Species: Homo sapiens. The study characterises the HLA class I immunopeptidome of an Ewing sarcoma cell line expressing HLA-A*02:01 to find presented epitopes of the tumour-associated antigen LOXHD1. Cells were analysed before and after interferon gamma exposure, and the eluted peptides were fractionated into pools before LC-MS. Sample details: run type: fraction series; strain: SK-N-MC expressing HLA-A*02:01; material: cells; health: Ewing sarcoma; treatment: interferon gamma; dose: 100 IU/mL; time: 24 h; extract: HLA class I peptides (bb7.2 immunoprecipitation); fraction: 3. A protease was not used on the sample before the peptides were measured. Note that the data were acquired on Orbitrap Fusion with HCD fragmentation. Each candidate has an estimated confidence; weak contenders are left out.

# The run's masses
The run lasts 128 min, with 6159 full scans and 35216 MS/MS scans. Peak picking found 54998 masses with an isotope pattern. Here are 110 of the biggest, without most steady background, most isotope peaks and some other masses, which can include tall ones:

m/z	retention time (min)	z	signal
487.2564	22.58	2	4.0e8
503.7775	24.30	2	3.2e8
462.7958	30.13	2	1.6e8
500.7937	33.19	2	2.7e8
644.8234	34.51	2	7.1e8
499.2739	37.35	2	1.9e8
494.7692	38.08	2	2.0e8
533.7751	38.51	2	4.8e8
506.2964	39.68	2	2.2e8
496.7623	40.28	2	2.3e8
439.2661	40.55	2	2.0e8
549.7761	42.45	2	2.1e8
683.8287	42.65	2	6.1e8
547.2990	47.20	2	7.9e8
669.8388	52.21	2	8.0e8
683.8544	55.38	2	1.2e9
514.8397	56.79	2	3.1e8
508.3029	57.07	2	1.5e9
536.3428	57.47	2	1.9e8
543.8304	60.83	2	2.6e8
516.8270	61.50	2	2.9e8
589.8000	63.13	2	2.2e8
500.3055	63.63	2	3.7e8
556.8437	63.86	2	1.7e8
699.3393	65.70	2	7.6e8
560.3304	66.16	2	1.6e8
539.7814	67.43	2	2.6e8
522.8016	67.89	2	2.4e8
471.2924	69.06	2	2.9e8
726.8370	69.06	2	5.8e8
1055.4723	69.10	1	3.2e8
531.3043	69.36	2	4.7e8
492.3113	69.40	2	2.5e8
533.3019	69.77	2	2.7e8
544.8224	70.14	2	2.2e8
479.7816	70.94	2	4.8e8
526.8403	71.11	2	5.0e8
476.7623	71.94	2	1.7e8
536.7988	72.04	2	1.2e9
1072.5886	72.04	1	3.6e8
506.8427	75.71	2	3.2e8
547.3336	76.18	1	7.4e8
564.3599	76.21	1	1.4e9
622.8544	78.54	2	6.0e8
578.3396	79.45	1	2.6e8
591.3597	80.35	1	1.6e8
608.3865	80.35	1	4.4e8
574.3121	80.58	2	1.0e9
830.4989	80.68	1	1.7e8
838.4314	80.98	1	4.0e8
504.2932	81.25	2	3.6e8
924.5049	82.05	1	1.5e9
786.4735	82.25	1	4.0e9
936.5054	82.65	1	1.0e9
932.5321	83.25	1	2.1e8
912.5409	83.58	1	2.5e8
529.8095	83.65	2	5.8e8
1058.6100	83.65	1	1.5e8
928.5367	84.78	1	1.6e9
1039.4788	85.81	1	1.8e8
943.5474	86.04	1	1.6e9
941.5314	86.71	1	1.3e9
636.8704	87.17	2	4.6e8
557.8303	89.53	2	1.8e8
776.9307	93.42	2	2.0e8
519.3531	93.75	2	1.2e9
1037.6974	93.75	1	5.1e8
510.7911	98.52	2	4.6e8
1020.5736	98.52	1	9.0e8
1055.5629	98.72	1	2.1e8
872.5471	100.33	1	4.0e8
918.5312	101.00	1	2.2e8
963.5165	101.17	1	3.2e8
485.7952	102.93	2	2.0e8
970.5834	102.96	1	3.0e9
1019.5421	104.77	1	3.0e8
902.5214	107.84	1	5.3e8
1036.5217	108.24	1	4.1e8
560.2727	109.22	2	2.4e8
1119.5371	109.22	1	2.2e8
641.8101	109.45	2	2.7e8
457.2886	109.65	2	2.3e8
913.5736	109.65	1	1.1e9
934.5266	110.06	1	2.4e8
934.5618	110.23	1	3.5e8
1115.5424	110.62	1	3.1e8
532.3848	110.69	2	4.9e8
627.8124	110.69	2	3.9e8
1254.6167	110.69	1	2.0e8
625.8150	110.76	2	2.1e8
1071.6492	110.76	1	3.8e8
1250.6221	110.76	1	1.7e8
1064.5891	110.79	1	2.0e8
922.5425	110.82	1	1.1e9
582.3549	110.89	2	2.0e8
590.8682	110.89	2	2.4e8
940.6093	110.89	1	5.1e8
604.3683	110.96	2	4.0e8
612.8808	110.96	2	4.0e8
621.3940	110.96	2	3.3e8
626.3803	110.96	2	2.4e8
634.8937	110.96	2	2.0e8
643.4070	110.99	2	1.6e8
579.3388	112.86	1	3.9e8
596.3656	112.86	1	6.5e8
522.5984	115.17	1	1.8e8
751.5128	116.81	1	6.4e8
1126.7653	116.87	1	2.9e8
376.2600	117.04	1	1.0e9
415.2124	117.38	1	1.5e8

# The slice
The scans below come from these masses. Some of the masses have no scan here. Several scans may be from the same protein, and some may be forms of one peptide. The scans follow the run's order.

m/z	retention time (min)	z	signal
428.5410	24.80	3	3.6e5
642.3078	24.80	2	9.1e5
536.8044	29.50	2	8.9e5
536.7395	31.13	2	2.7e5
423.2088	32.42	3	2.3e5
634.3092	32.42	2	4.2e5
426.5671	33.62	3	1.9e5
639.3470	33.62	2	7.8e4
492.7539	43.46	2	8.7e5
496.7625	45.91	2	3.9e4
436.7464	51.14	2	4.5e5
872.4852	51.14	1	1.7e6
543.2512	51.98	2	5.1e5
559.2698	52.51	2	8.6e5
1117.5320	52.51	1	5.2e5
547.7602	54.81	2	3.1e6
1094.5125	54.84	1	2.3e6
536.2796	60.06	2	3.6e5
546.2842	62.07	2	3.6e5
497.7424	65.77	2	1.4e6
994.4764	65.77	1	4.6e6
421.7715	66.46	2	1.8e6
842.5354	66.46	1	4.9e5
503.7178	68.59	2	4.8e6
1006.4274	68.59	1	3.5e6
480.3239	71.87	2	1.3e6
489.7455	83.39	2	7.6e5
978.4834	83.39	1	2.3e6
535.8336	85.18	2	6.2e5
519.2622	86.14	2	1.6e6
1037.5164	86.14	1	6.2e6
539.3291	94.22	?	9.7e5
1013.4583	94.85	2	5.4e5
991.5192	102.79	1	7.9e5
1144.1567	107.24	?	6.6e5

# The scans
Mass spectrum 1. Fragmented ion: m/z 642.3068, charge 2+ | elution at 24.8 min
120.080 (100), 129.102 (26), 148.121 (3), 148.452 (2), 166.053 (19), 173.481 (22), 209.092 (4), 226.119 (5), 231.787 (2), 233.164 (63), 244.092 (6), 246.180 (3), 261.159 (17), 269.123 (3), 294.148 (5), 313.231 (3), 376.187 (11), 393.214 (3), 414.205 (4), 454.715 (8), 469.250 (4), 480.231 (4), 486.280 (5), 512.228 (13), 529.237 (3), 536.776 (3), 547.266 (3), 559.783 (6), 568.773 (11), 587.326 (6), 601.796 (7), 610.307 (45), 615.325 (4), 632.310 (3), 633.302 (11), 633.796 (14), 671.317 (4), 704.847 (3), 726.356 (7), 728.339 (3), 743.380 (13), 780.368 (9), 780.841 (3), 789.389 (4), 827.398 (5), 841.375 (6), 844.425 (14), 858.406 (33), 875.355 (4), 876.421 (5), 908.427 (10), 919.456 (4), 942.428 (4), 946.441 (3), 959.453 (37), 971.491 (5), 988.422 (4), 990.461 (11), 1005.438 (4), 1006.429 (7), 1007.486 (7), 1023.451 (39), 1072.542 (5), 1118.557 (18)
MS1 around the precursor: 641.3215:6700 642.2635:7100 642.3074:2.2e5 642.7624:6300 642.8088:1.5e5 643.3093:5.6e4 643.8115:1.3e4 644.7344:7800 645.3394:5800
Best candidate: FLDQERSNKM(ox) [confident, 99%]
Ions assigned: 166.053: y1; 294.148: y2; 780.368: y6; 908.427: y7; 454.715: y7^2+; 1023.451: y8; 512.228: y8^2+; 568.773: y9^2+; 261.159: b2; 376.187: b3; 789.389: b6; 876.421: b7; 990.461: b8; 1118.557: b9; 559.783: b9^2+; 587.326: y5-64; 844.425: y7-64; 959.453: y8-64; 1005.438: y8-18; 1006.429: y8-17; 480.231: y8-64^2+; 1072.542: y9-64; 536.776: y9-64^2+; 858.406: b7-18; 233.164: a2; 610.307: prec-64^2+; 633.302: prec-18^2+; 633.796: prec-17^2+; 244.092: internal DQ; 486.280: internal RSNK; 529.237: internal DQER; 120.080: imm F

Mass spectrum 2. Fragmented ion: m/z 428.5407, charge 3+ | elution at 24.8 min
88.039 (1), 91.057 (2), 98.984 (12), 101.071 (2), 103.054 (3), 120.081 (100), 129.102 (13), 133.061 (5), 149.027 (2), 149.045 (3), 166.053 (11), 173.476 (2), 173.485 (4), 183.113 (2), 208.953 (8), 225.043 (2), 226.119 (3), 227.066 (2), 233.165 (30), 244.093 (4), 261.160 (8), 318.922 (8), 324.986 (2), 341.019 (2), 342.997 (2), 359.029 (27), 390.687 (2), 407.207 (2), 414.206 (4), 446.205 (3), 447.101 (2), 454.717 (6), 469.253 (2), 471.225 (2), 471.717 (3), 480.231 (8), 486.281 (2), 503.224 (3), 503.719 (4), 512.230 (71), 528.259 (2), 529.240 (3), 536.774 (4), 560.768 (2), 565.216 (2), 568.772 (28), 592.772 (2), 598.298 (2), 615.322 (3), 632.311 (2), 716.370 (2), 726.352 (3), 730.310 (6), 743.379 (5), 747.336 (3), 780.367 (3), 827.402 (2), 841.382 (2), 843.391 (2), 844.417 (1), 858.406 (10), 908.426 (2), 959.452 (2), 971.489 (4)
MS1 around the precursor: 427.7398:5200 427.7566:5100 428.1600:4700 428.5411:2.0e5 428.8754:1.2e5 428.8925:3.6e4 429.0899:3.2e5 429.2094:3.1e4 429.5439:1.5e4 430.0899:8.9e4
The same neutral mass as scan 1, at another charge and at about the same time. The peaks in common include scan 1's b2, y1, y6, y7, y7^2+, y8^2+ and y9^2+.
Best candidate: FLDQERSNKM(ox) [confident, 99%]
Ions assigned: 166.053: y1; 780.367: y6; 390.687: y6^2+; 908.426: y7; 454.717: y7^2+; 512.230: y8^2+; 568.772: y9^2+; 261.160: b2; 716.370: y6-64; 446.205: y7-17^2+; 959.452: y8-64; 480.231: y8-64^2+; 503.224: y8-18^2+; 503.719: y8-17^2+; 536.774: y9-64^2+; 858.406: b7-18; 233.165: a2; 407.207: prec-64^3+; 244.093: internal DQ; 486.281: internal RSNK; 529.240: internal DQER; 88.039: imm D; 101.071: imm Q; 120.081: imm F

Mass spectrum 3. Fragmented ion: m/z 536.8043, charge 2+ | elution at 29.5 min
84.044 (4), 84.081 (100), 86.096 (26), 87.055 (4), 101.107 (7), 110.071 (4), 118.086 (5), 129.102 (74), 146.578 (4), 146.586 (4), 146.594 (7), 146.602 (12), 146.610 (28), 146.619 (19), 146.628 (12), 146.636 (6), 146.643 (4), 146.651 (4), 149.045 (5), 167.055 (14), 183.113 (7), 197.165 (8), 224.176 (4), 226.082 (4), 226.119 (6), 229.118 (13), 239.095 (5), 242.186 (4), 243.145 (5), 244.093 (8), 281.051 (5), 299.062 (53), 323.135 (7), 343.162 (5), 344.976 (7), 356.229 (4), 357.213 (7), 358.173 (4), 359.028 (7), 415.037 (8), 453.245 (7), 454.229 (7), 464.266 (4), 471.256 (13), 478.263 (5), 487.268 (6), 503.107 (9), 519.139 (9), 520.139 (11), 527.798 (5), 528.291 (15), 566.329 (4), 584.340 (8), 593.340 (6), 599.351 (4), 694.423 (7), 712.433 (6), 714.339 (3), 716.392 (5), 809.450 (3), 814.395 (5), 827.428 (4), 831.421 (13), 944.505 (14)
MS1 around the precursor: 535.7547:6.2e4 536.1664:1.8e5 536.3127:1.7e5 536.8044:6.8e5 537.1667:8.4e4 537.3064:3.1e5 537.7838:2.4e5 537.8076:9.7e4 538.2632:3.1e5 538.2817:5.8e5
Best candidate: KLDNKINEV [confident, 99%]
Ions assigned: 118.086: y1; 716.392: y6; 831.421: y7; 944.505: y8; 242.186: b2; 357.213: b3; 471.256: b4; 599.351: b5; 712.433: b6; 478.263: b8^2+; 229.118: y2-18; 343.162: y3-18; 584.340: y5-18; 814.395: y7-17; 224.176: b2-18; 453.245: b4-18; 454.229: b4-17; 694.423: b6-18; 809.450: b7-17; 101.107: a1; 527.798: prec-18^2+; 528.291: prec-17^2+; 356.229: internal NKI; 358.173: internal DNK; 84.044: imm E-18; 84.081: imm K-17; 86.096: imm L/I; 87.055: imm N

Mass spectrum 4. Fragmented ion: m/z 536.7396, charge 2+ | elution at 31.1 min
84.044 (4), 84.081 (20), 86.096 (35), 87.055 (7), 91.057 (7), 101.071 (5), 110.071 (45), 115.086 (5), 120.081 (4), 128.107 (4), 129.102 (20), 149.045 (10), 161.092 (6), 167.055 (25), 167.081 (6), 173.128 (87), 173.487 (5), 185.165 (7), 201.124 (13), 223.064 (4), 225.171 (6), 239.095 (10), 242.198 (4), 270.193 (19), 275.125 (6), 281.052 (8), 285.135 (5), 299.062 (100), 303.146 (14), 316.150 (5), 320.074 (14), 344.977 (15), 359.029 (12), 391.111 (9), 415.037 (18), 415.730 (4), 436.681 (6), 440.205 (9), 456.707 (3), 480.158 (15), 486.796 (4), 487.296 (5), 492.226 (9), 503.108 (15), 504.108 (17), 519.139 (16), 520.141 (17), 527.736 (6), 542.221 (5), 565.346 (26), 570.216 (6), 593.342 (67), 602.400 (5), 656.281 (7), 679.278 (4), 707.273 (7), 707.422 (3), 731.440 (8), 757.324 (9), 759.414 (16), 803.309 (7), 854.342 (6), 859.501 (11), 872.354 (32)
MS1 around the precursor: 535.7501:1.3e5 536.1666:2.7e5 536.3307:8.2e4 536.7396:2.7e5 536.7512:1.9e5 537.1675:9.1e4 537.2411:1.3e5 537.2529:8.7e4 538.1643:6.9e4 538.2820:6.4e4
Best candidate: SLDTTDHHF [confident, 99%]
Ions assigned: 303.146: y2; 440.205: y3; 656.281: y5; 757.324: y6; 872.354: y7; 436.681: y7^2+; 201.124: b2; 316.150: b3; 285.135: y2-18; 854.342: y7-18; 173.128: a2; 527.736: prec-18^2+; 86.096: imm L/I; 110.071: imm H; 120.081: imm F

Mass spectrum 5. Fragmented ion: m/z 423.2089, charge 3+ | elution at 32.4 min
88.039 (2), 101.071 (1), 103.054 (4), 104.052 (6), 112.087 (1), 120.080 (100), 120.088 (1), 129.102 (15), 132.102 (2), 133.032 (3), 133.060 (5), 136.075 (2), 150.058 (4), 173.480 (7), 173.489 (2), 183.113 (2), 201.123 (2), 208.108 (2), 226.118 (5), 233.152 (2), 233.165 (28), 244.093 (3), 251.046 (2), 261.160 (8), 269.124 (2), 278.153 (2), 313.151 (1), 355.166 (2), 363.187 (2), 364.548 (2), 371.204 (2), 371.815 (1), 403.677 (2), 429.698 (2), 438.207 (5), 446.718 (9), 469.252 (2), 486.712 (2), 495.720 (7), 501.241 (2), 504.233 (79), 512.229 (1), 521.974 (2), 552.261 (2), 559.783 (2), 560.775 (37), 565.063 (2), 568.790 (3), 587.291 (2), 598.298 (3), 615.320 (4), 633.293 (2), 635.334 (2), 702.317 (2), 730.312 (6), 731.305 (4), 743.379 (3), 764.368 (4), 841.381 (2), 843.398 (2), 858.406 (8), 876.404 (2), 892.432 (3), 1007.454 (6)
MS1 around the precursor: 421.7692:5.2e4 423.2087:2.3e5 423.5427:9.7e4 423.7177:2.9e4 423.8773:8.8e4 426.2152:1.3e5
Compared with scan 1, this peptide measures about 15.99 Da lighter. The peaks in common include scan 1's b2 and b9^2+. Shifted by that mass, divided by the ion's charge: that scan's y1 to 150.058, y2 to 278.153, y6 to 764.368, y7 to 892.432, y7^2+ to 446.718.
Best candidate: FLDQERSNKM [confident, 99%]
Ions assigned: 150.058: y1; 278.153: y2; 635.334: y5; 764.368: y6; 892.432: y7; 446.718: y7^2+; 1007.454: y8; 504.233: y8^2+; 560.775: y9^2+; 261.160: b2; 633.293: b5; 559.783: b9^2+; 438.207: y7-17^2+; 495.720: y8-17^2+; 552.261: y9-17^2+; 858.406: b7-18; 233.165: a2; 244.093: internal DQ; 501.241: internal QERS; 88.039: imm D; 101.071: imm Q; 104.052: imm M; 112.087: imm R-17; 120.080: imm F

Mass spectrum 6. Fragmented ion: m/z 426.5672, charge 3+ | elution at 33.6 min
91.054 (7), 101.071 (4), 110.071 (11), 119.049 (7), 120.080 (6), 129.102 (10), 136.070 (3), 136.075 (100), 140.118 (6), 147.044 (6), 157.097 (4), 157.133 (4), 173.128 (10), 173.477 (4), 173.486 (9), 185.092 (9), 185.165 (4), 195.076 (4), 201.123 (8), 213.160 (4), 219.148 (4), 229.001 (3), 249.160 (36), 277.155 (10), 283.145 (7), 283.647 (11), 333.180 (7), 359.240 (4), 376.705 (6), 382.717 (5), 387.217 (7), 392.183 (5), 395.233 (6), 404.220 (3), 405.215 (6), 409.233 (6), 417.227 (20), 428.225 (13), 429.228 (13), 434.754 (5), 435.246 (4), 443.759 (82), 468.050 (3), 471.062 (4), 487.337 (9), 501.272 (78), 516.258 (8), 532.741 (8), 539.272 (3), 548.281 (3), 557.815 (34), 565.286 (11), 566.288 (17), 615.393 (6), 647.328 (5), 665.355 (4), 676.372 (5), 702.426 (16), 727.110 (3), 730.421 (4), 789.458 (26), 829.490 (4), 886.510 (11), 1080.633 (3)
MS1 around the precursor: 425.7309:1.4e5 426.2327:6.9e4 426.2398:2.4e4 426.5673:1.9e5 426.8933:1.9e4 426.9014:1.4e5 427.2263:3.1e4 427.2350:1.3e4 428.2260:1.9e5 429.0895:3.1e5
Best candidate: YLDPSSQKRAI [confident, 99%]
Ions assigned: 359.240: y3; 487.337: y4; 615.393: y5; 702.426: y6; 789.458: y7; 395.233: y7^2+; 886.510: y8; 443.759: y8^2+; 501.272: y9^2+; 557.815: y10^2+; 277.155: b2; 392.183: b3; 434.754: y8-18^2+; 435.246: y8-17^2+; 565.286: b10-17^2+; 249.160: a2; 157.097: internal PS-28; 185.092: internal PS; 101.071: imm Q; 136.075: imm Y

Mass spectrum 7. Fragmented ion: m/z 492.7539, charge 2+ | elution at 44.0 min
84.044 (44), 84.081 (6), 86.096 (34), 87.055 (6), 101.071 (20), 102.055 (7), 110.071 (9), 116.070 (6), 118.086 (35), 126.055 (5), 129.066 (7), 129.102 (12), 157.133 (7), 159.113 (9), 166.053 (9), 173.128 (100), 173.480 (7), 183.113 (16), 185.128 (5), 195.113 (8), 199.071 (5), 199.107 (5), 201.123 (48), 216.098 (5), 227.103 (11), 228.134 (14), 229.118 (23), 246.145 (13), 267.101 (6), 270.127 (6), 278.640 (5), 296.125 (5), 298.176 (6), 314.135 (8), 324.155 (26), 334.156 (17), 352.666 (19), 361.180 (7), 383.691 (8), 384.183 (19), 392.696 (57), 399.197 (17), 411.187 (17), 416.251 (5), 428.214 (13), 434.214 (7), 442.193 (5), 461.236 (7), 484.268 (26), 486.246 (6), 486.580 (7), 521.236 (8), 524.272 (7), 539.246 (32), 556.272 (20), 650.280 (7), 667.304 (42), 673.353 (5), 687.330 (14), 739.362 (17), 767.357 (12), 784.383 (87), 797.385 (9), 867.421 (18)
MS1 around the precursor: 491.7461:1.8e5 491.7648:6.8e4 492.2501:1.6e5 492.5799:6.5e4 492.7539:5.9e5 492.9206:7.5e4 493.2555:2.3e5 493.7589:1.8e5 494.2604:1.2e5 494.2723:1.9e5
Best candidate: SLPPESQQV [confident, 99%]
Ions assigned: 118.086: y1; 246.145: y2; 461.236: y4; 687.330: y6; 784.383: y7; 201.123: b2; 298.176: b3; 524.272: b5; 739.362: b7; 867.421: b8; 228.134: y2-18; 229.118: y2-17; 767.357: y7-17; 183.113: b2-18; 173.128: a2; 195.113: internal PP; 199.107: internal PE-28; 216.098: internal SQ; 227.103: internal PE; 296.125: internal PES-18; 314.135: internal PES; 324.155: internal PPE; 411.187: internal PPES; 442.193: internal PESQ; 539.246: internal PPESQ; 667.304: internal PPESQQ; 84.044: imm E-18; 86.096: imm L/I; 101.071: imm Q; 102.055: imm E

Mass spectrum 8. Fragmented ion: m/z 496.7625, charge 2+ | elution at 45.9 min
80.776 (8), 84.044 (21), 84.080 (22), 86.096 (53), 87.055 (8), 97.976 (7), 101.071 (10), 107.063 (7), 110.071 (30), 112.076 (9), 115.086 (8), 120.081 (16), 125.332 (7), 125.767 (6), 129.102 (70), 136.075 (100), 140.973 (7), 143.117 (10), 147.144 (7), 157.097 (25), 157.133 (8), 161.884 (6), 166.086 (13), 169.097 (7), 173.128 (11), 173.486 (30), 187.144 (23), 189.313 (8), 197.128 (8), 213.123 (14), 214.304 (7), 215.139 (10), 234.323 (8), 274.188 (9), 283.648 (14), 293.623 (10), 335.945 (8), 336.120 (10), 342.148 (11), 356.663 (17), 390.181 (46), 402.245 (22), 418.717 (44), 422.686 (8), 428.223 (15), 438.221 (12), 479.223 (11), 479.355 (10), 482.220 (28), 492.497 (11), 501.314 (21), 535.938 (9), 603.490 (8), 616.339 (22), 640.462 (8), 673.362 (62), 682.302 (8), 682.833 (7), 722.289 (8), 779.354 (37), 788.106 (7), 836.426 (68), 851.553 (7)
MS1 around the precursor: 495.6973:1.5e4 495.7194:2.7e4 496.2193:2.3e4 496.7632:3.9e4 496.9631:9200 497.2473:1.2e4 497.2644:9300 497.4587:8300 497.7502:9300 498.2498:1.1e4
Best candidate: GVYGDVQRV [confident, 99%]
Ions assigned: 274.188: y2; 402.245: y3; 501.314: y4; 616.339: y5; 673.362: y6; 836.426: y7; 418.717: y7^2+; 157.097: b2; 438.221: b8^2+; 129.102: a2; 336.120: internal YGD; 84.044: imm Q-17; 101.071: imm Q; 136.075: imm Y

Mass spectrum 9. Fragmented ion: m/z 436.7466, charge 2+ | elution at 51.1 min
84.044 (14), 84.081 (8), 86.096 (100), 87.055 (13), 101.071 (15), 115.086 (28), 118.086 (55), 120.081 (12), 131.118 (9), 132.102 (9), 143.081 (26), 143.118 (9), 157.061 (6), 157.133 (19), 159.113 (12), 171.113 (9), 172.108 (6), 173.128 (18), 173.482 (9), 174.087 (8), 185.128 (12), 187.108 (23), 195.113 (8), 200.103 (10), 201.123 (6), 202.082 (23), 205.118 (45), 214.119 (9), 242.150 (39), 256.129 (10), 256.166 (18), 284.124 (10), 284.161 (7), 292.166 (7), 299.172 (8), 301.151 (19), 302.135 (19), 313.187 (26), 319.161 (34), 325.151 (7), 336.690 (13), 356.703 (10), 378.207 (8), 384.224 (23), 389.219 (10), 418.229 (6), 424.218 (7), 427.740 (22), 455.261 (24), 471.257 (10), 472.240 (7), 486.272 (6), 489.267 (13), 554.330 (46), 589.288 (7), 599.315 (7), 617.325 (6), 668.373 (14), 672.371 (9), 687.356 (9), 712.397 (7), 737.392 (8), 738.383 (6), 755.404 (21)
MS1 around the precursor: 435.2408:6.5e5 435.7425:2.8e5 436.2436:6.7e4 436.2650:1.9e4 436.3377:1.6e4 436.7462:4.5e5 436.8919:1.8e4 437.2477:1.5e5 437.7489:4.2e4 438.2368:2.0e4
Best candidate: AALQAVNSV [confident, 99%]
Ions assigned: 118.086: y1; 205.118: y2; 319.161: y3; 418.229: y4; 489.267: y5; 617.325: y6; 143.081: b2; 256.166: b3; 384.224: b4; 455.261: b5; 554.330: b6; 668.373: b7; 755.404: b8; 187.108: y2-18; 301.151: y3-18; 302.135: y3-17; 471.257: y5-18; 472.240: y5-17; 599.315: y6-18; 712.397: y7-18; 737.392: b8-18; 738.383: b8-17; 115.086: a2; 427.740: prec-18^2+; 143.118: internal AV-28; 157.133: internal AL-28; 171.113: internal AV; 172.108: internal QA-28; 174.087: internal NS-28; 185.128: internal AL; 200.103: internal QA; 202.082: internal NS; 214.119: internal VN; 242.150: internal LQ; 299.172: internal QAV; 313.187: internal ALQ; 84.044: imm Q-17; 86.096: imm L/I; 87.055: imm N; 101.071: imm Q

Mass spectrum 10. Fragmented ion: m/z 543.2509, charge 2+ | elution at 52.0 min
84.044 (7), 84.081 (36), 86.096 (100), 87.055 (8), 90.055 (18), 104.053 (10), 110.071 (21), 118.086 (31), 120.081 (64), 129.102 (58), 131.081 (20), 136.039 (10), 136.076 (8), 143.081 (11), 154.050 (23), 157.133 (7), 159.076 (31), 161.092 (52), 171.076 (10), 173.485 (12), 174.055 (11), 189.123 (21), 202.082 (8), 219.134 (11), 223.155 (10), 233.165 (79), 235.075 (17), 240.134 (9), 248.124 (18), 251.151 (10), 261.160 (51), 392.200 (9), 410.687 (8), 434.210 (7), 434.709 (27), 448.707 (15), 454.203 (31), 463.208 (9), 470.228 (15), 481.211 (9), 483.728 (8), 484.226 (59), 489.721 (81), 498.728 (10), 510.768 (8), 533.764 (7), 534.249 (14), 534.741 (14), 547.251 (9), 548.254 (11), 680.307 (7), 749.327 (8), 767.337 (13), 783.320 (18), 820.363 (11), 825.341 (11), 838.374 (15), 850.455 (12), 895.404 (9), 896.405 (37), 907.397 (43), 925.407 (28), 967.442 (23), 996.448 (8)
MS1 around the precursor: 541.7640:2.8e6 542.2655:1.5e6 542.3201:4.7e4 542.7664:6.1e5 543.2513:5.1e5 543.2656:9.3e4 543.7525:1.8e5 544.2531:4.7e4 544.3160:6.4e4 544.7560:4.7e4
Best candidate: FIMSSNSASAA [confident, 99%]
Ions assigned: 90.055: y1; 161.092: y2; 248.124: y3; 825.341: y9; 261.160: b2; 392.200: b3; 680.307: b6; 767.337: b7; 838.374: b8; 925.407: b9; 996.448: b10; 143.081: y2-18; 548.254: b5-18; 749.327: b7-18; 820.363: b8-18; 907.397: b9-18; 233.165: a2; 534.249: prec-18^2+; 534.741: prec-17^2+; 131.081: internal SA-28; 159.076: internal SA; 202.082: internal SN; 86.096: imm L/I; 87.055: imm N; 104.053: imm M; 120.081: imm F

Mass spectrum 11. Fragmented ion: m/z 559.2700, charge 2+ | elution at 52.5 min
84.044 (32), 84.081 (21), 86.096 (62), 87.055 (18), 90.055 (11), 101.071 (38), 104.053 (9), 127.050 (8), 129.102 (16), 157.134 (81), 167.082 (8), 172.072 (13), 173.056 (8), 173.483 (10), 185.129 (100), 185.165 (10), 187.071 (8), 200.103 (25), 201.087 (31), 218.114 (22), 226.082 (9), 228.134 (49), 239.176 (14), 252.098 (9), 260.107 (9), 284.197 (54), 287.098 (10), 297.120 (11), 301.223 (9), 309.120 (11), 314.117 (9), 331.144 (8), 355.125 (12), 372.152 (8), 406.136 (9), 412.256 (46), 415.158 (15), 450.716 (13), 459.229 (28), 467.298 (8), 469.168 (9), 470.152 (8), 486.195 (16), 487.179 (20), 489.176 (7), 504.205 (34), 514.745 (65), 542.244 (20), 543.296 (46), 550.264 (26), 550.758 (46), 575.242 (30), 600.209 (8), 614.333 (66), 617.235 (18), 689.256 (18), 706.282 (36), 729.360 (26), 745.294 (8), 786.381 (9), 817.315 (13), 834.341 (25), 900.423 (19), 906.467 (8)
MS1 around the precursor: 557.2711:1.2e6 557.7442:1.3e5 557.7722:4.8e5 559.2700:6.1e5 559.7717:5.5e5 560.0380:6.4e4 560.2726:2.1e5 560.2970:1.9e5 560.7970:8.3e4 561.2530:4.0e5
Best candidate: ALVQMADGNQA [confident, 99%]
Ions assigned: 90.055: y1; 218.114: y2; 504.205: y5; 575.242: y6; 706.282: y7; 834.341: y8; 185.129: b2; 284.197: b3; 412.256: b4; 543.296: b5; 614.333: b6; 729.360: b7; 786.381: b8; 900.423: b9; 200.103: y2-18; 201.087: y2-17; 372.152: y4-17; 486.195: y5-18; 487.179: y5-17; 689.256: y7-17; 817.315: y8-17; 157.134: a2; 550.264: prec-18^2+; 550.758: prec-17^2+; 172.072: internal GN; 173.056: internal DG; 187.071: internal AD; 228.134: internal VQ; 260.107: internal QM; 287.098: internal DGN; 331.144: internal QMA; 415.158: internal DGNQ; 84.044: imm Q-17; 86.096: imm L/I; 87.055: imm N; 101.071: imm Q; 104.053: imm M

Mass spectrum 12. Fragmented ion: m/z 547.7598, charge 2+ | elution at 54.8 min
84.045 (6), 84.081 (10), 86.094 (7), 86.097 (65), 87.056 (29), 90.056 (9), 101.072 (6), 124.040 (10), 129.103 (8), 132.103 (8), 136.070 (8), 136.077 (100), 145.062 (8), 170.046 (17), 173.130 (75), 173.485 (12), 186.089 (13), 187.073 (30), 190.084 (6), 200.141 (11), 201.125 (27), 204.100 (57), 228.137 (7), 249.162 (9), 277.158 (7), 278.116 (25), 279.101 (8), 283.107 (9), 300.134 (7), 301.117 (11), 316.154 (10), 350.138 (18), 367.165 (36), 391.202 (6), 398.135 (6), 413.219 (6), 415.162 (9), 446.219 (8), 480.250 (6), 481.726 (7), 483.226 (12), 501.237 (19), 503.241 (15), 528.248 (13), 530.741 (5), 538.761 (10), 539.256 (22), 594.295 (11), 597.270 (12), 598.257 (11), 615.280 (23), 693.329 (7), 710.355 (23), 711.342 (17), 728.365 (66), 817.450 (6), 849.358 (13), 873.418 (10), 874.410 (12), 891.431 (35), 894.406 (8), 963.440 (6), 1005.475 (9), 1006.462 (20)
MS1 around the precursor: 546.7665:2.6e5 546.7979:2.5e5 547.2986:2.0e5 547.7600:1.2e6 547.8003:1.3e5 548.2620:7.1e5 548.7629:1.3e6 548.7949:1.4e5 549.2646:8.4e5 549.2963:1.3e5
Best candidate: SLDGQNIYNA [confident, 99%]
Ions assigned: 90.056: y1; 204.100: y2; 367.165: y3; 480.250: y4; 594.295: y5; 894.406: y8; 201.125: b2; 316.154: b3; 501.237: b5; 615.280: b6; 728.365: b7; 891.431: b8; 1005.475: b9; 186.089: y2-18; 187.073: y2-17; 350.138: y3-17; 483.226: b5-18; 597.270: b6-18; 598.257: b6-17; 710.355: b7-18; 711.342: b7-17; 873.418: b8-18; 874.410: b8-17; 173.130: a2; 538.761: prec-18^2+; 539.256: prec-17^2+; 200.141: internal NI-28; 228.137: internal NI; 249.162: internal IY-28; 277.158: internal IY; 278.116: internal YN; 300.134: internal GQN; 301.117: internal DGQ; 391.202: internal NIY; 413.219: internal GQNI; 415.162: internal DGQN; 84.045: imm Q-17; 86.097: imm L/I; 87.056: imm N; 101.072: imm Q; 136.077: imm Y

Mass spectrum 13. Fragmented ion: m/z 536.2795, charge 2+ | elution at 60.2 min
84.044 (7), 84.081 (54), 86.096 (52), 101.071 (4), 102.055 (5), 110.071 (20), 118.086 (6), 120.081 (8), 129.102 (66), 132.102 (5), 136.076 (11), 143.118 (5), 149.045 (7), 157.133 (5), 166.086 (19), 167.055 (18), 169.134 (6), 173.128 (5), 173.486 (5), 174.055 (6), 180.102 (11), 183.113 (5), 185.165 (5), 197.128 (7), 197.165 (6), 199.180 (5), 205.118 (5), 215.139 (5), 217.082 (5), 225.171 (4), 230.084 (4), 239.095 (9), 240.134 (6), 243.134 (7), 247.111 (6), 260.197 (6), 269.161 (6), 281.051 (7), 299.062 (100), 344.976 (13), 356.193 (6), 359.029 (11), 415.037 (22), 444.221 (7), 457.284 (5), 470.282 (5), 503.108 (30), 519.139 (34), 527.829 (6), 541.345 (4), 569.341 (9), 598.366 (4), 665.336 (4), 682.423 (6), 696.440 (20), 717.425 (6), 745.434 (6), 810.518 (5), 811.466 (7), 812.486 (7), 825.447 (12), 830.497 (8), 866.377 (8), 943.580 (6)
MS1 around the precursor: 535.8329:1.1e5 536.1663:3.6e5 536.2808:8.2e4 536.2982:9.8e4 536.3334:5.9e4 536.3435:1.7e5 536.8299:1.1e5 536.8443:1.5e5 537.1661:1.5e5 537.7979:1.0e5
Best candidate: VM(ox)LENISHL [fairly confident, 90%]
Ions assigned: 132.102: y1; 269.161: y2; 356.193: y3; 825.447: y7; 247.111: b2; 183.113: b2-64; 84.044: imm E-18; 86.096: imm L/I; 102.055: imm E; 110.071: imm H

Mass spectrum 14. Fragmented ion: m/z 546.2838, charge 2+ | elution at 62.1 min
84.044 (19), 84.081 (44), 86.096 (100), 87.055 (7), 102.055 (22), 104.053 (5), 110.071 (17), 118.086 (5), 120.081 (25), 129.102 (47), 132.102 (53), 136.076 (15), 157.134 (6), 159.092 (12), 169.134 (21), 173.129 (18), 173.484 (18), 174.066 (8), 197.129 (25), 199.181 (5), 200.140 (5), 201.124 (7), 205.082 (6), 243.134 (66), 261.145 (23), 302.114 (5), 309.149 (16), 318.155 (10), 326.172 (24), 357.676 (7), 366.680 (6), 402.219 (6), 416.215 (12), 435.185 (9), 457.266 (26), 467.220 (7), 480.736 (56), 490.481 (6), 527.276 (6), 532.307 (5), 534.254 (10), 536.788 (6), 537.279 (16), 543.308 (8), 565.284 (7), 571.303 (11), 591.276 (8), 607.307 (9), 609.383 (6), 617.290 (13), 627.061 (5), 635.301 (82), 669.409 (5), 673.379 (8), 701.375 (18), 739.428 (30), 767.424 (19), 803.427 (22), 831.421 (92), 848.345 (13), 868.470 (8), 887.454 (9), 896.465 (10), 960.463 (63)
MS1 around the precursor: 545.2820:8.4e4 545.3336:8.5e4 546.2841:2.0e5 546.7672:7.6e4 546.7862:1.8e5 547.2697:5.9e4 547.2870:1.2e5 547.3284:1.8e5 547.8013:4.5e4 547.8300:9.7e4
Best candidate: RMM(ox)VTPVEL [tentative, 55%]; RM(ox)MVTPVEL [tentative, 40%]
Same sequence; the site is what is uncertain.
Ions assigned (best match): 132.102: y1; 261.145: y2; 457.266: y4; 435.185: b3; 534.254: b4; 635.301: b5; 318.155: b5^2+; 366.680: b6^2+; 831.421: b7; 416.215: b7^2+; 960.463: b8; 480.736: b8^2+; 243.134: y2-18; 571.303: b5-64; 617.290: b5-18; 309.149: b5-18^2+; 357.676: b6-18^2+; 767.424: b7-64; 896.465: b8-64; 607.307: a5; 803.427: a7; 537.279: prec-18^2+; 169.134: internal PV-28; 173.129: internal VT-28; 197.129: internal PV; 201.124: internal VT; 326.172: internal PVE; 84.044: imm E-18; 86.096: imm L/I; 102.055: imm E; 104.053: imm M

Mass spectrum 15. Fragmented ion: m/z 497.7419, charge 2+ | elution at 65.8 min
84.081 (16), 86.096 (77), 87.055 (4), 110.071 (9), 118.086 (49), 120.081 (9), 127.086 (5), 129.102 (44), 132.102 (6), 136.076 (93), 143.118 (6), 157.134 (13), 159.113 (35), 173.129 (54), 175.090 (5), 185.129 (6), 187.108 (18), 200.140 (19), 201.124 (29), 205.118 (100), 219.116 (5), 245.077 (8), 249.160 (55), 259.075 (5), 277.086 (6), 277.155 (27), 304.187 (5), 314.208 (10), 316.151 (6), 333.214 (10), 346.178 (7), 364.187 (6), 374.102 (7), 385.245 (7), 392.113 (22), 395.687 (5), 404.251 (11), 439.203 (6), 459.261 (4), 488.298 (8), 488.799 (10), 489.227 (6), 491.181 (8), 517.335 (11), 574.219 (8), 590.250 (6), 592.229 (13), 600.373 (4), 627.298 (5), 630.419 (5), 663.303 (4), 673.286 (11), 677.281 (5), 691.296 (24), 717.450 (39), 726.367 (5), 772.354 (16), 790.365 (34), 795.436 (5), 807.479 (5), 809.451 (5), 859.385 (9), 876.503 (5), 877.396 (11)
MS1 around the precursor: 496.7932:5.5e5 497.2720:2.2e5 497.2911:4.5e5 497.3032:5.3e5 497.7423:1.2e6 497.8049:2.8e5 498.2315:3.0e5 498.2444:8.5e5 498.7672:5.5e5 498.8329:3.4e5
Best candidate: SLDEM(ox)VVSV [confident, 99%]
Ions assigned: 118.086: y1; 205.118: y2; 304.187: y3; 201.124: b2; 316.151: b3; 592.229: b5; 691.296: b6; 790.365: b7; 877.396: b8; 187.108: y2-18; 385.245: y4-18; 574.219: b5-18; 627.298: b6-64; 673.286: b6-18; 726.367: b7-64; 772.354: b7-18; 859.385: b8-18; 173.129: a2; 663.303: a6; 489.227: prec-17^2+; 245.077: internal DE; 259.075: internal EM(ox)-18; 277.086: internal EM(ox); 346.178: internal M(ox)VV; 374.102: internal DEM(ox)-18; 392.113: internal DEM(ox); 491.181: internal DEM(ox)V; 86.096: imm L/I
Likely co-fragmented peptide: YLSLIAKSV (2+), giving 277.155: b2; 333.214: y3; 364.187: b3; 404.251: y4; 517.335: y5; 630.419: y6; 717.450: y7

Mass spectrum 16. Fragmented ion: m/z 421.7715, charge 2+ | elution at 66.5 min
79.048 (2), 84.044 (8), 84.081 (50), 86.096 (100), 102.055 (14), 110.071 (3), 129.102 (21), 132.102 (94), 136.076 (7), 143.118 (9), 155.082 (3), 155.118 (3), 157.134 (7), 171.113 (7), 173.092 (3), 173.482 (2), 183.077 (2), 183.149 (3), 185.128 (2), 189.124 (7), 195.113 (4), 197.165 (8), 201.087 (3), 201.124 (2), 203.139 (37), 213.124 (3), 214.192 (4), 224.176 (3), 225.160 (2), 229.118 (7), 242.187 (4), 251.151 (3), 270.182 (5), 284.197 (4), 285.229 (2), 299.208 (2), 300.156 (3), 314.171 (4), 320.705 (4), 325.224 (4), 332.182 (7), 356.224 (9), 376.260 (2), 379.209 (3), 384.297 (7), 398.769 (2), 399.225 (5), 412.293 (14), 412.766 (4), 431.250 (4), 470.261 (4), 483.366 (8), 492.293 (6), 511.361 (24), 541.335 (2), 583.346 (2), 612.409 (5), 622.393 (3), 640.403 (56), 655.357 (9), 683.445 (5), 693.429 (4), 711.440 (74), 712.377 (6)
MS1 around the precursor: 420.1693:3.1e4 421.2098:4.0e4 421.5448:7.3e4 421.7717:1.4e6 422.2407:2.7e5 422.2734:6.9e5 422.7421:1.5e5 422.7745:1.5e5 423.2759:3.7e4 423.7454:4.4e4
Best candidate: KIGLVEAL [confident, 99%]
Ions assigned: 132.102: y1; 203.139: y2; 332.182: y3; 431.250: y4; 242.187: b2; 299.208: b3; 412.293: b4; 511.361: b5; 640.403: b6; 320.705: b6^2+; 711.440: b7; 356.224: b7^2+; 185.128: y2-18; 314.171: y3-18; 583.346: y6-18; 224.176: b2-18; 225.160: b2-17; 622.393: b6-18; 693.429: b7-18; 214.192: a2; 384.297: a4; 483.366: a5; 612.409: a6; 683.445: a7; 412.766: prec-18^2+; 143.118: internal IG-28; 171.113: internal IG; 173.092: internal EA-28; 183.077: internal EA-18; 201.087: internal EA; 201.124: internal VE-28; 229.118: internal VE; 270.182: internal GLV; 284.197: internal IGL; 300.156: internal VEA; 399.225: internal GLVE; 84.044: imm E-18; 84.081: imm K-17; 86.096: imm L/I; 102.055: imm E

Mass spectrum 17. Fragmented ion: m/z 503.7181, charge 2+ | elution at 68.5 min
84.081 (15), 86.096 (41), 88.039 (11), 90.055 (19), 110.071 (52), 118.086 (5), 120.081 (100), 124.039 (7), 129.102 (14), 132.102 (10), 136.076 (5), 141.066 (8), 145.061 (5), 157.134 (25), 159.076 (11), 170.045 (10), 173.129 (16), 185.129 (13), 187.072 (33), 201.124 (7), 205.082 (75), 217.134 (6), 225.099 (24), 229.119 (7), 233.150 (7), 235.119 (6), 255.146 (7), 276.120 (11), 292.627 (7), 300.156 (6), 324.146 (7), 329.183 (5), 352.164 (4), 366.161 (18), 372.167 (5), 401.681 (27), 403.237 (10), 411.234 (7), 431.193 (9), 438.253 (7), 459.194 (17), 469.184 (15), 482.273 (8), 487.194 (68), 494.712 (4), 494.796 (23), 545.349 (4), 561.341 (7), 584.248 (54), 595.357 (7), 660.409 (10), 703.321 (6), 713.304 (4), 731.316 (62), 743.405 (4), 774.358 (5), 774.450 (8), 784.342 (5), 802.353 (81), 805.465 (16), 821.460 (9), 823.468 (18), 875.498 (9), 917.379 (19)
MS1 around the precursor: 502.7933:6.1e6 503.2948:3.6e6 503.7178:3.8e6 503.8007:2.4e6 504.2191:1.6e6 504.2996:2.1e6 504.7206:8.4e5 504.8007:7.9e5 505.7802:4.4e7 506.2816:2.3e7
Best candidate: HSFDPFADA [confident, 99%]
Ions assigned: 90.055: y1; 205.082: y2; 276.120: y3; 225.099: b2; 372.167: b3; 487.194: b4; 584.248: b5; 292.627: b5^2+; 731.316: b6; 366.161: b6^2+; 802.353: b7; 401.681: b7^2+; 917.379: b8; 459.194: b8^2+; 187.072: y2-18; 469.184: b4-18; 713.304: b6-18; 784.342: b7-18; 703.321: a6; 774.358: a7; 494.712: prec-18^2+; 431.193: internal DPFA; 88.039: imm D; 110.071: imm H; 120.081: imm F
Likely co-fragmented peptide: KLTAFVNTL (2+), giving 132.102: y1; 233.150: y2; 561.341: b5; 660.409: b6; 774.450: b7; 875.498: b8

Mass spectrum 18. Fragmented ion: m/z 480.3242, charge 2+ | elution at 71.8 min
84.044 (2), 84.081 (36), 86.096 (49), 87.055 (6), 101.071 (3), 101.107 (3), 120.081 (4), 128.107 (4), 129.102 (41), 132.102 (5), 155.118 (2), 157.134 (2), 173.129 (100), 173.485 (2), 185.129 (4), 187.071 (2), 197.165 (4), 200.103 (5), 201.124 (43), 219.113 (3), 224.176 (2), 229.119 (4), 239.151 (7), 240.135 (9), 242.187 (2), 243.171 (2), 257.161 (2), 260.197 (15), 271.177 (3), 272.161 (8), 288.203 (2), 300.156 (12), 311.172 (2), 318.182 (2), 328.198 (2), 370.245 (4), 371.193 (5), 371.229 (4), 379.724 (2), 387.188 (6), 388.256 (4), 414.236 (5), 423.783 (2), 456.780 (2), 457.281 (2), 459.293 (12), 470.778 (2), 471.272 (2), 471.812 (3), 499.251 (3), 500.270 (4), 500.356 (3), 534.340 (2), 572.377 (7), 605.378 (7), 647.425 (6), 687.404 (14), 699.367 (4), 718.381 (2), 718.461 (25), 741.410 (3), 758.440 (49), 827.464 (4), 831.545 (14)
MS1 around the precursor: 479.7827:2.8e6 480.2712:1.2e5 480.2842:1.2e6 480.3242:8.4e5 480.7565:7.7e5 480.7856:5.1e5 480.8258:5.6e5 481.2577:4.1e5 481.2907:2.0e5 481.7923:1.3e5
Best candidate: KLAFVIRI [confident, 99%]
Ions assigned: 132.102: y1; 288.203: y2; 500.356: y4; 647.425: y5; 718.461: y6; 831.545: y7; 242.187: b2; 271.177: y2-17; 224.176: b2-18; 101.107: a1; 471.812: prec-17^2+; 318.182: internal AFV; 84.081: imm K-17; 86.096: imm L/I; 120.081: imm F
Likely co-fragmented peptide: SLADIAQKL (2+), giving 201.124: b2; 260.197: y2; 272.161: b3; 387.188: b4; 388.256: y3; 459.293: y4; 500.270: b5; 572.377: y5; 687.404: y6; 699.367: b7; 758.440: y7; 827.464: b8

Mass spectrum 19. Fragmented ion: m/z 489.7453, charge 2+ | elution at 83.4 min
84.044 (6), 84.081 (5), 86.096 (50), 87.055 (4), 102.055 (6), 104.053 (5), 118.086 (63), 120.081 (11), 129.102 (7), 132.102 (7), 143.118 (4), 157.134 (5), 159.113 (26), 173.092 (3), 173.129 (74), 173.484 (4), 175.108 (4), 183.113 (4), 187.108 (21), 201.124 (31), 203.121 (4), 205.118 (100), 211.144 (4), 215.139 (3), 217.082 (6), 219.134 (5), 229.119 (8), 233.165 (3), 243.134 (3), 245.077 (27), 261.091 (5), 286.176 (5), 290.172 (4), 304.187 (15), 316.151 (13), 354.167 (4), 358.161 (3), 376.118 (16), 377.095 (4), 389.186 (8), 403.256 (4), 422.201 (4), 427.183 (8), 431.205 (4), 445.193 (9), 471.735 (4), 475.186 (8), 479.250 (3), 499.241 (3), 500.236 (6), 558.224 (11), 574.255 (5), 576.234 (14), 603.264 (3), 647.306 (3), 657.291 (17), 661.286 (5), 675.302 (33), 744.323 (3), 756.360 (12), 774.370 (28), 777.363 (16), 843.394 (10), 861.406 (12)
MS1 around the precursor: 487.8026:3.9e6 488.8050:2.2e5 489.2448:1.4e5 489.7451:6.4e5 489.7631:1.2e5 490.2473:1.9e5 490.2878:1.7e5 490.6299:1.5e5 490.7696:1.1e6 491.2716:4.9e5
Against scan 15, the neutral mass is about 15.99 Da lighter. Shared peaks include that scan's b2, b3, y1, y2 and y3. Moved by the same mass: scan 15's b5 to 576.234, b6 to 675.302, b7 to 774.370, b8 to 861.406.
Best candidate: SLDEMVVSV [confident, 99%]
Ions assigned: 118.086: y1; 205.118: y2; 304.187: y3; 403.256: y4; 201.124: b2; 316.151: b3; 445.193: b4; 576.234: b5; 675.302: b6; 774.370: b7; 861.406: b8; 187.108: y2-18; 286.176: y3-18; 183.113: b2-18; 427.183: b4-18; 558.224: b5-18; 657.291: b6-18; 756.360: b7-18; 843.394: b8-18; 173.129: a2; 647.306: a6; 217.082: internal DE-28; 229.119: internal LD; 245.077: internal DE; 261.091: internal EM; 358.161: internal LDE; 376.118: internal DEM; 475.186: internal DEMV; 84.044: imm E-18; 86.096: imm L/I; 102.055: imm E; 104.053: imm M

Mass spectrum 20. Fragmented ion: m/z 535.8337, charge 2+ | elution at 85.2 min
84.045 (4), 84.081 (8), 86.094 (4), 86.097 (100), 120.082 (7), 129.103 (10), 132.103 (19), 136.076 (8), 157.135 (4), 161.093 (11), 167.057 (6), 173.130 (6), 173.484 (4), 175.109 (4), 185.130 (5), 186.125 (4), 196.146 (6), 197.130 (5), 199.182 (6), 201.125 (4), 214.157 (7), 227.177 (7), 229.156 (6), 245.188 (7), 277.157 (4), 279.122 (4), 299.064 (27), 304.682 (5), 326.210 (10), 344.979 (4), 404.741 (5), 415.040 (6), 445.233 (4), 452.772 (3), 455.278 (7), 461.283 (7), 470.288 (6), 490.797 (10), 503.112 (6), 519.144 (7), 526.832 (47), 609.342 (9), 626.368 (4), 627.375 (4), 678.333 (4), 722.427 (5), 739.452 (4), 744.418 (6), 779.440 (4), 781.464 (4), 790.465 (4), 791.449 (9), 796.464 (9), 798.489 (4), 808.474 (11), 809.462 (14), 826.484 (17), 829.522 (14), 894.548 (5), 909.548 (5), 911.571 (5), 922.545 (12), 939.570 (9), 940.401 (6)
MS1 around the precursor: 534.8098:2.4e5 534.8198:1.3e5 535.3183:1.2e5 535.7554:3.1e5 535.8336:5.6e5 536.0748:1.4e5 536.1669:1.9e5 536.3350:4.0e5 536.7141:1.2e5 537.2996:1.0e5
Best candidate: QILRDLSLL [confident, 99%]
Ions assigned: 132.103: y1; 245.188: y2; 829.522: y7; 626.368: b5; 739.452: b6; 826.484: b7; 939.570: b8; 470.288: b8^2+; 227.177: y2-18; 609.342: b5-17; 304.682: b5-18^2+; 722.427: b6-17; 808.474: b7-18; 809.462: b7-17; 404.741: b7-18^2+; 922.545: b8-17; 461.283: b8-18^2+; 214.157: a2; 798.489: a7; 911.571: a8; 526.832: prec-18^2+; 173.130: internal LS-28; 201.125: internal LS; 84.045: imm Q-17; 86.097: imm L/I

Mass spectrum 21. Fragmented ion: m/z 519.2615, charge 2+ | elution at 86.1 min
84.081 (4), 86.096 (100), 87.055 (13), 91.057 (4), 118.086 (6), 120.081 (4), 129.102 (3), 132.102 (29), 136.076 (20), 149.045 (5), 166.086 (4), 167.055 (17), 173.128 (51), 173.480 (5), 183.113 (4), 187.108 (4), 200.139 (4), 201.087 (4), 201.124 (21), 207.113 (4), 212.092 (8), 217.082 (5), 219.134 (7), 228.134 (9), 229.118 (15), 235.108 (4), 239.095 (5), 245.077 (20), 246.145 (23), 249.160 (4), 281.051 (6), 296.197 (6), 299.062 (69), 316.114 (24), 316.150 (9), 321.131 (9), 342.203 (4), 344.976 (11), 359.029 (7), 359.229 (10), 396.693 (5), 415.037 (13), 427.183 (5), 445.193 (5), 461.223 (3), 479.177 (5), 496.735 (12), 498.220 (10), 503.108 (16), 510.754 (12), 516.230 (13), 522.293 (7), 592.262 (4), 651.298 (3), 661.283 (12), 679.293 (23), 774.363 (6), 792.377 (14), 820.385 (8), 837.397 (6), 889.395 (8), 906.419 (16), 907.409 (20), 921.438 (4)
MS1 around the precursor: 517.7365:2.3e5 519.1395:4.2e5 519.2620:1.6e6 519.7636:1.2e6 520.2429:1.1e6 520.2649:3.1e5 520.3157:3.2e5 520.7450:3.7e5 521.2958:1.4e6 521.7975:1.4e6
Best candidate: SLDEAYLNI [confident, 99%]
Ions assigned: 132.102: y1; 246.145: y2; 359.229: y3; 522.293: y4; 837.397: y7; 201.124: b2; 316.150: b3; 445.193: b4; 516.230: b5; 679.293: b6; 792.377: b7; 906.419: b8; 228.134: y2-18; 229.118: y2-17; 342.203: y3-17; 183.113: b2-18; 427.183: b4-18; 498.220: b5-18; 661.283: b6-18; 774.363: b7-18; 889.395: b8-17; 173.128: a2; 651.298: a6; 201.087: internal EA; 207.113: internal AY-28; 217.082: internal DE-28; 235.108: internal AY; 245.077: internal DE; 316.114: internal DEA; 479.177: internal DEAY; 86.096: imm L/I; 87.055: imm N; 136.076: imm Y

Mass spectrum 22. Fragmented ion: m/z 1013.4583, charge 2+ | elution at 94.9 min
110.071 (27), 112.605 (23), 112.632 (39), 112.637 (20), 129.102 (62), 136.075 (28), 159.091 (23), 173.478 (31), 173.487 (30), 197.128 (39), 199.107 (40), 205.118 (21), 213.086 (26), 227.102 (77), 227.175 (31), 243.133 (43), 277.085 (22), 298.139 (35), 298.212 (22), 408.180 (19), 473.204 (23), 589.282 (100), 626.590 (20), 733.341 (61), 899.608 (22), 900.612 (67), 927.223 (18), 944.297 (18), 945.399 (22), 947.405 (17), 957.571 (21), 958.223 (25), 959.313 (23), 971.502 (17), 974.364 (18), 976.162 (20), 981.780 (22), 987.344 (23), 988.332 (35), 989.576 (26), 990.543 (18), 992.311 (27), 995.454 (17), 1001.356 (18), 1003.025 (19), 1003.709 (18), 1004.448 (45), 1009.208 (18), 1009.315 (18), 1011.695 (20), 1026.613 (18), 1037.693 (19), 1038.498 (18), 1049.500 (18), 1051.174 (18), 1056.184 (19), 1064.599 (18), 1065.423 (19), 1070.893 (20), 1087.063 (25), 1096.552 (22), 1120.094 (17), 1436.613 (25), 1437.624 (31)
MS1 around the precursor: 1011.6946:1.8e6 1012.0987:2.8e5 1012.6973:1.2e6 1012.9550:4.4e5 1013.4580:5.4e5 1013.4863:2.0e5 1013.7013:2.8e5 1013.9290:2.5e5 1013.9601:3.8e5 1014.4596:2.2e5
Best candidate: no peptide assigned

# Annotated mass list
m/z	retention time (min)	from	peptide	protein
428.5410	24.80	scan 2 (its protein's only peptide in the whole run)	FLDQERSNKM(ox)	NSRP1 (rests on one peptide)
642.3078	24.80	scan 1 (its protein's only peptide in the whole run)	FLDQERSNKM(ox)	NSRP1 (rests on one peptide)
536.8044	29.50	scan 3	KLDNKINEV	CYP24A1
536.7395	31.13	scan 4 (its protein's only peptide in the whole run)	SLDTTDHHF	CRTC3 (rests on one peptide)
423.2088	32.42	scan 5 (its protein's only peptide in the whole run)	FLDQERSNKM	NSRP1 (rests on one peptide)
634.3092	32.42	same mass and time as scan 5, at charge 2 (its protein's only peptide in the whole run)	FLDQERSNKM	NSRP1 (rests on one peptide)
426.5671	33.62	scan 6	YLDPSSQKRAI	NAA15
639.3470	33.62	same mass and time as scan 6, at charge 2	YLDPSSQKRAI	NAA15
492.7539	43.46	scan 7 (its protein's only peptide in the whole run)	SLPPESQQV	GGA1 (rests on one peptide)
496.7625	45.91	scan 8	GVYGDVQRV	PTBP1 (or a close relative)
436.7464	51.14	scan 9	AALQAVNSV	PTBP1
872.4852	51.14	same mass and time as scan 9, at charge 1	AALQAVNSV	PTBP1
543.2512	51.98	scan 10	FIMSSNSASAA	PTBP1
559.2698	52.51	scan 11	ALVQMADGNQA	PTBP1
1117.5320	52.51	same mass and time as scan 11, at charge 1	ALVQMADGNQA	PTBP1
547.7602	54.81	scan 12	SLDGQNIYNA	PTBP1
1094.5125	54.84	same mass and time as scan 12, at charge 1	SLDGQNIYNA	PTBP1
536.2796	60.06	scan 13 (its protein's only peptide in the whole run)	VM(ox)LENISHL	ZNF705A (or a close relative) (rests on one peptide)
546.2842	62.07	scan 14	RMM(ox)VTPVEL (site uncertain)	CYP24A1
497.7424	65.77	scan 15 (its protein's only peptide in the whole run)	SLDEM(ox)VVSV	TMEM132B (rests on one peptide)
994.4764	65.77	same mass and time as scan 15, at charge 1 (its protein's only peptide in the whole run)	SLDEM(ox)VVSV	TMEM132B (rests on one peptide)
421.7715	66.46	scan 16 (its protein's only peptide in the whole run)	KIGLVEAL	DNAJA2 (rests on one peptide)
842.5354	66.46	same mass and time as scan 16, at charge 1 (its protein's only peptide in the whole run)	KIGLVEAL	DNAJA2 (rests on one peptide)
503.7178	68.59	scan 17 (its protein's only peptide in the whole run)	HSFDPFADA	EIF1 (rests on one peptide)
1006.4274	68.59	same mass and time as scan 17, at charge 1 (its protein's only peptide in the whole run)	HSFDPFADA	EIF1 (rests on one peptide)
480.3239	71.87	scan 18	KLAFVIRI	RPL7
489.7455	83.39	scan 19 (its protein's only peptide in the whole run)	SLDEMVVSV	TMEM132B (rests on one peptide)
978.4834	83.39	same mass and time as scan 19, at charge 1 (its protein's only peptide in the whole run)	SLDEMVVSV	TMEM132B (rests on one peptide)
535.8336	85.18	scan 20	QILRDLSLL	NAA15 (or a close relative)
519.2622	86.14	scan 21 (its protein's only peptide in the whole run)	SLDEAYLNI	POLK (rests on one peptide)
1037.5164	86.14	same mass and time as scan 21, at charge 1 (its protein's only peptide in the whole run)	SLDEAYLNI	POLK (rests on one peptide)
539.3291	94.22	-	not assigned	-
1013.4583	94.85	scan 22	not assigned	-
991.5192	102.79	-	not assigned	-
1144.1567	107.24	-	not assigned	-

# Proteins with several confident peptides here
- Scans 3 and 14: 2 peptides of 1,25-dihydroxyvitamin D(3) 24-hydroxylase, mitochondrial (CYP24A1, Q07973). These scans cover residues 174-182 and 251-259 of its 514 residues.
- Scans 6 and 20: 2 peptides of N-alpha-acetyltransferase 15, NatA auxiliary subunit (NAA15, Q9BXJ9). These scans cover residues 115-123 and 774-784 of its 866 residues. 1 of the peptides could also come from a close relative.
- Scans 8, 9, 10, 11 and 12: 5 peptides of Polypyrimidine tract-binding protein 1 (PTBP1, P26599). These scans cover residues 29-39, 149-157, 240-249, 385-393 and 403-413 of its 557 residues. 1 of the peptides could also come from a close relative.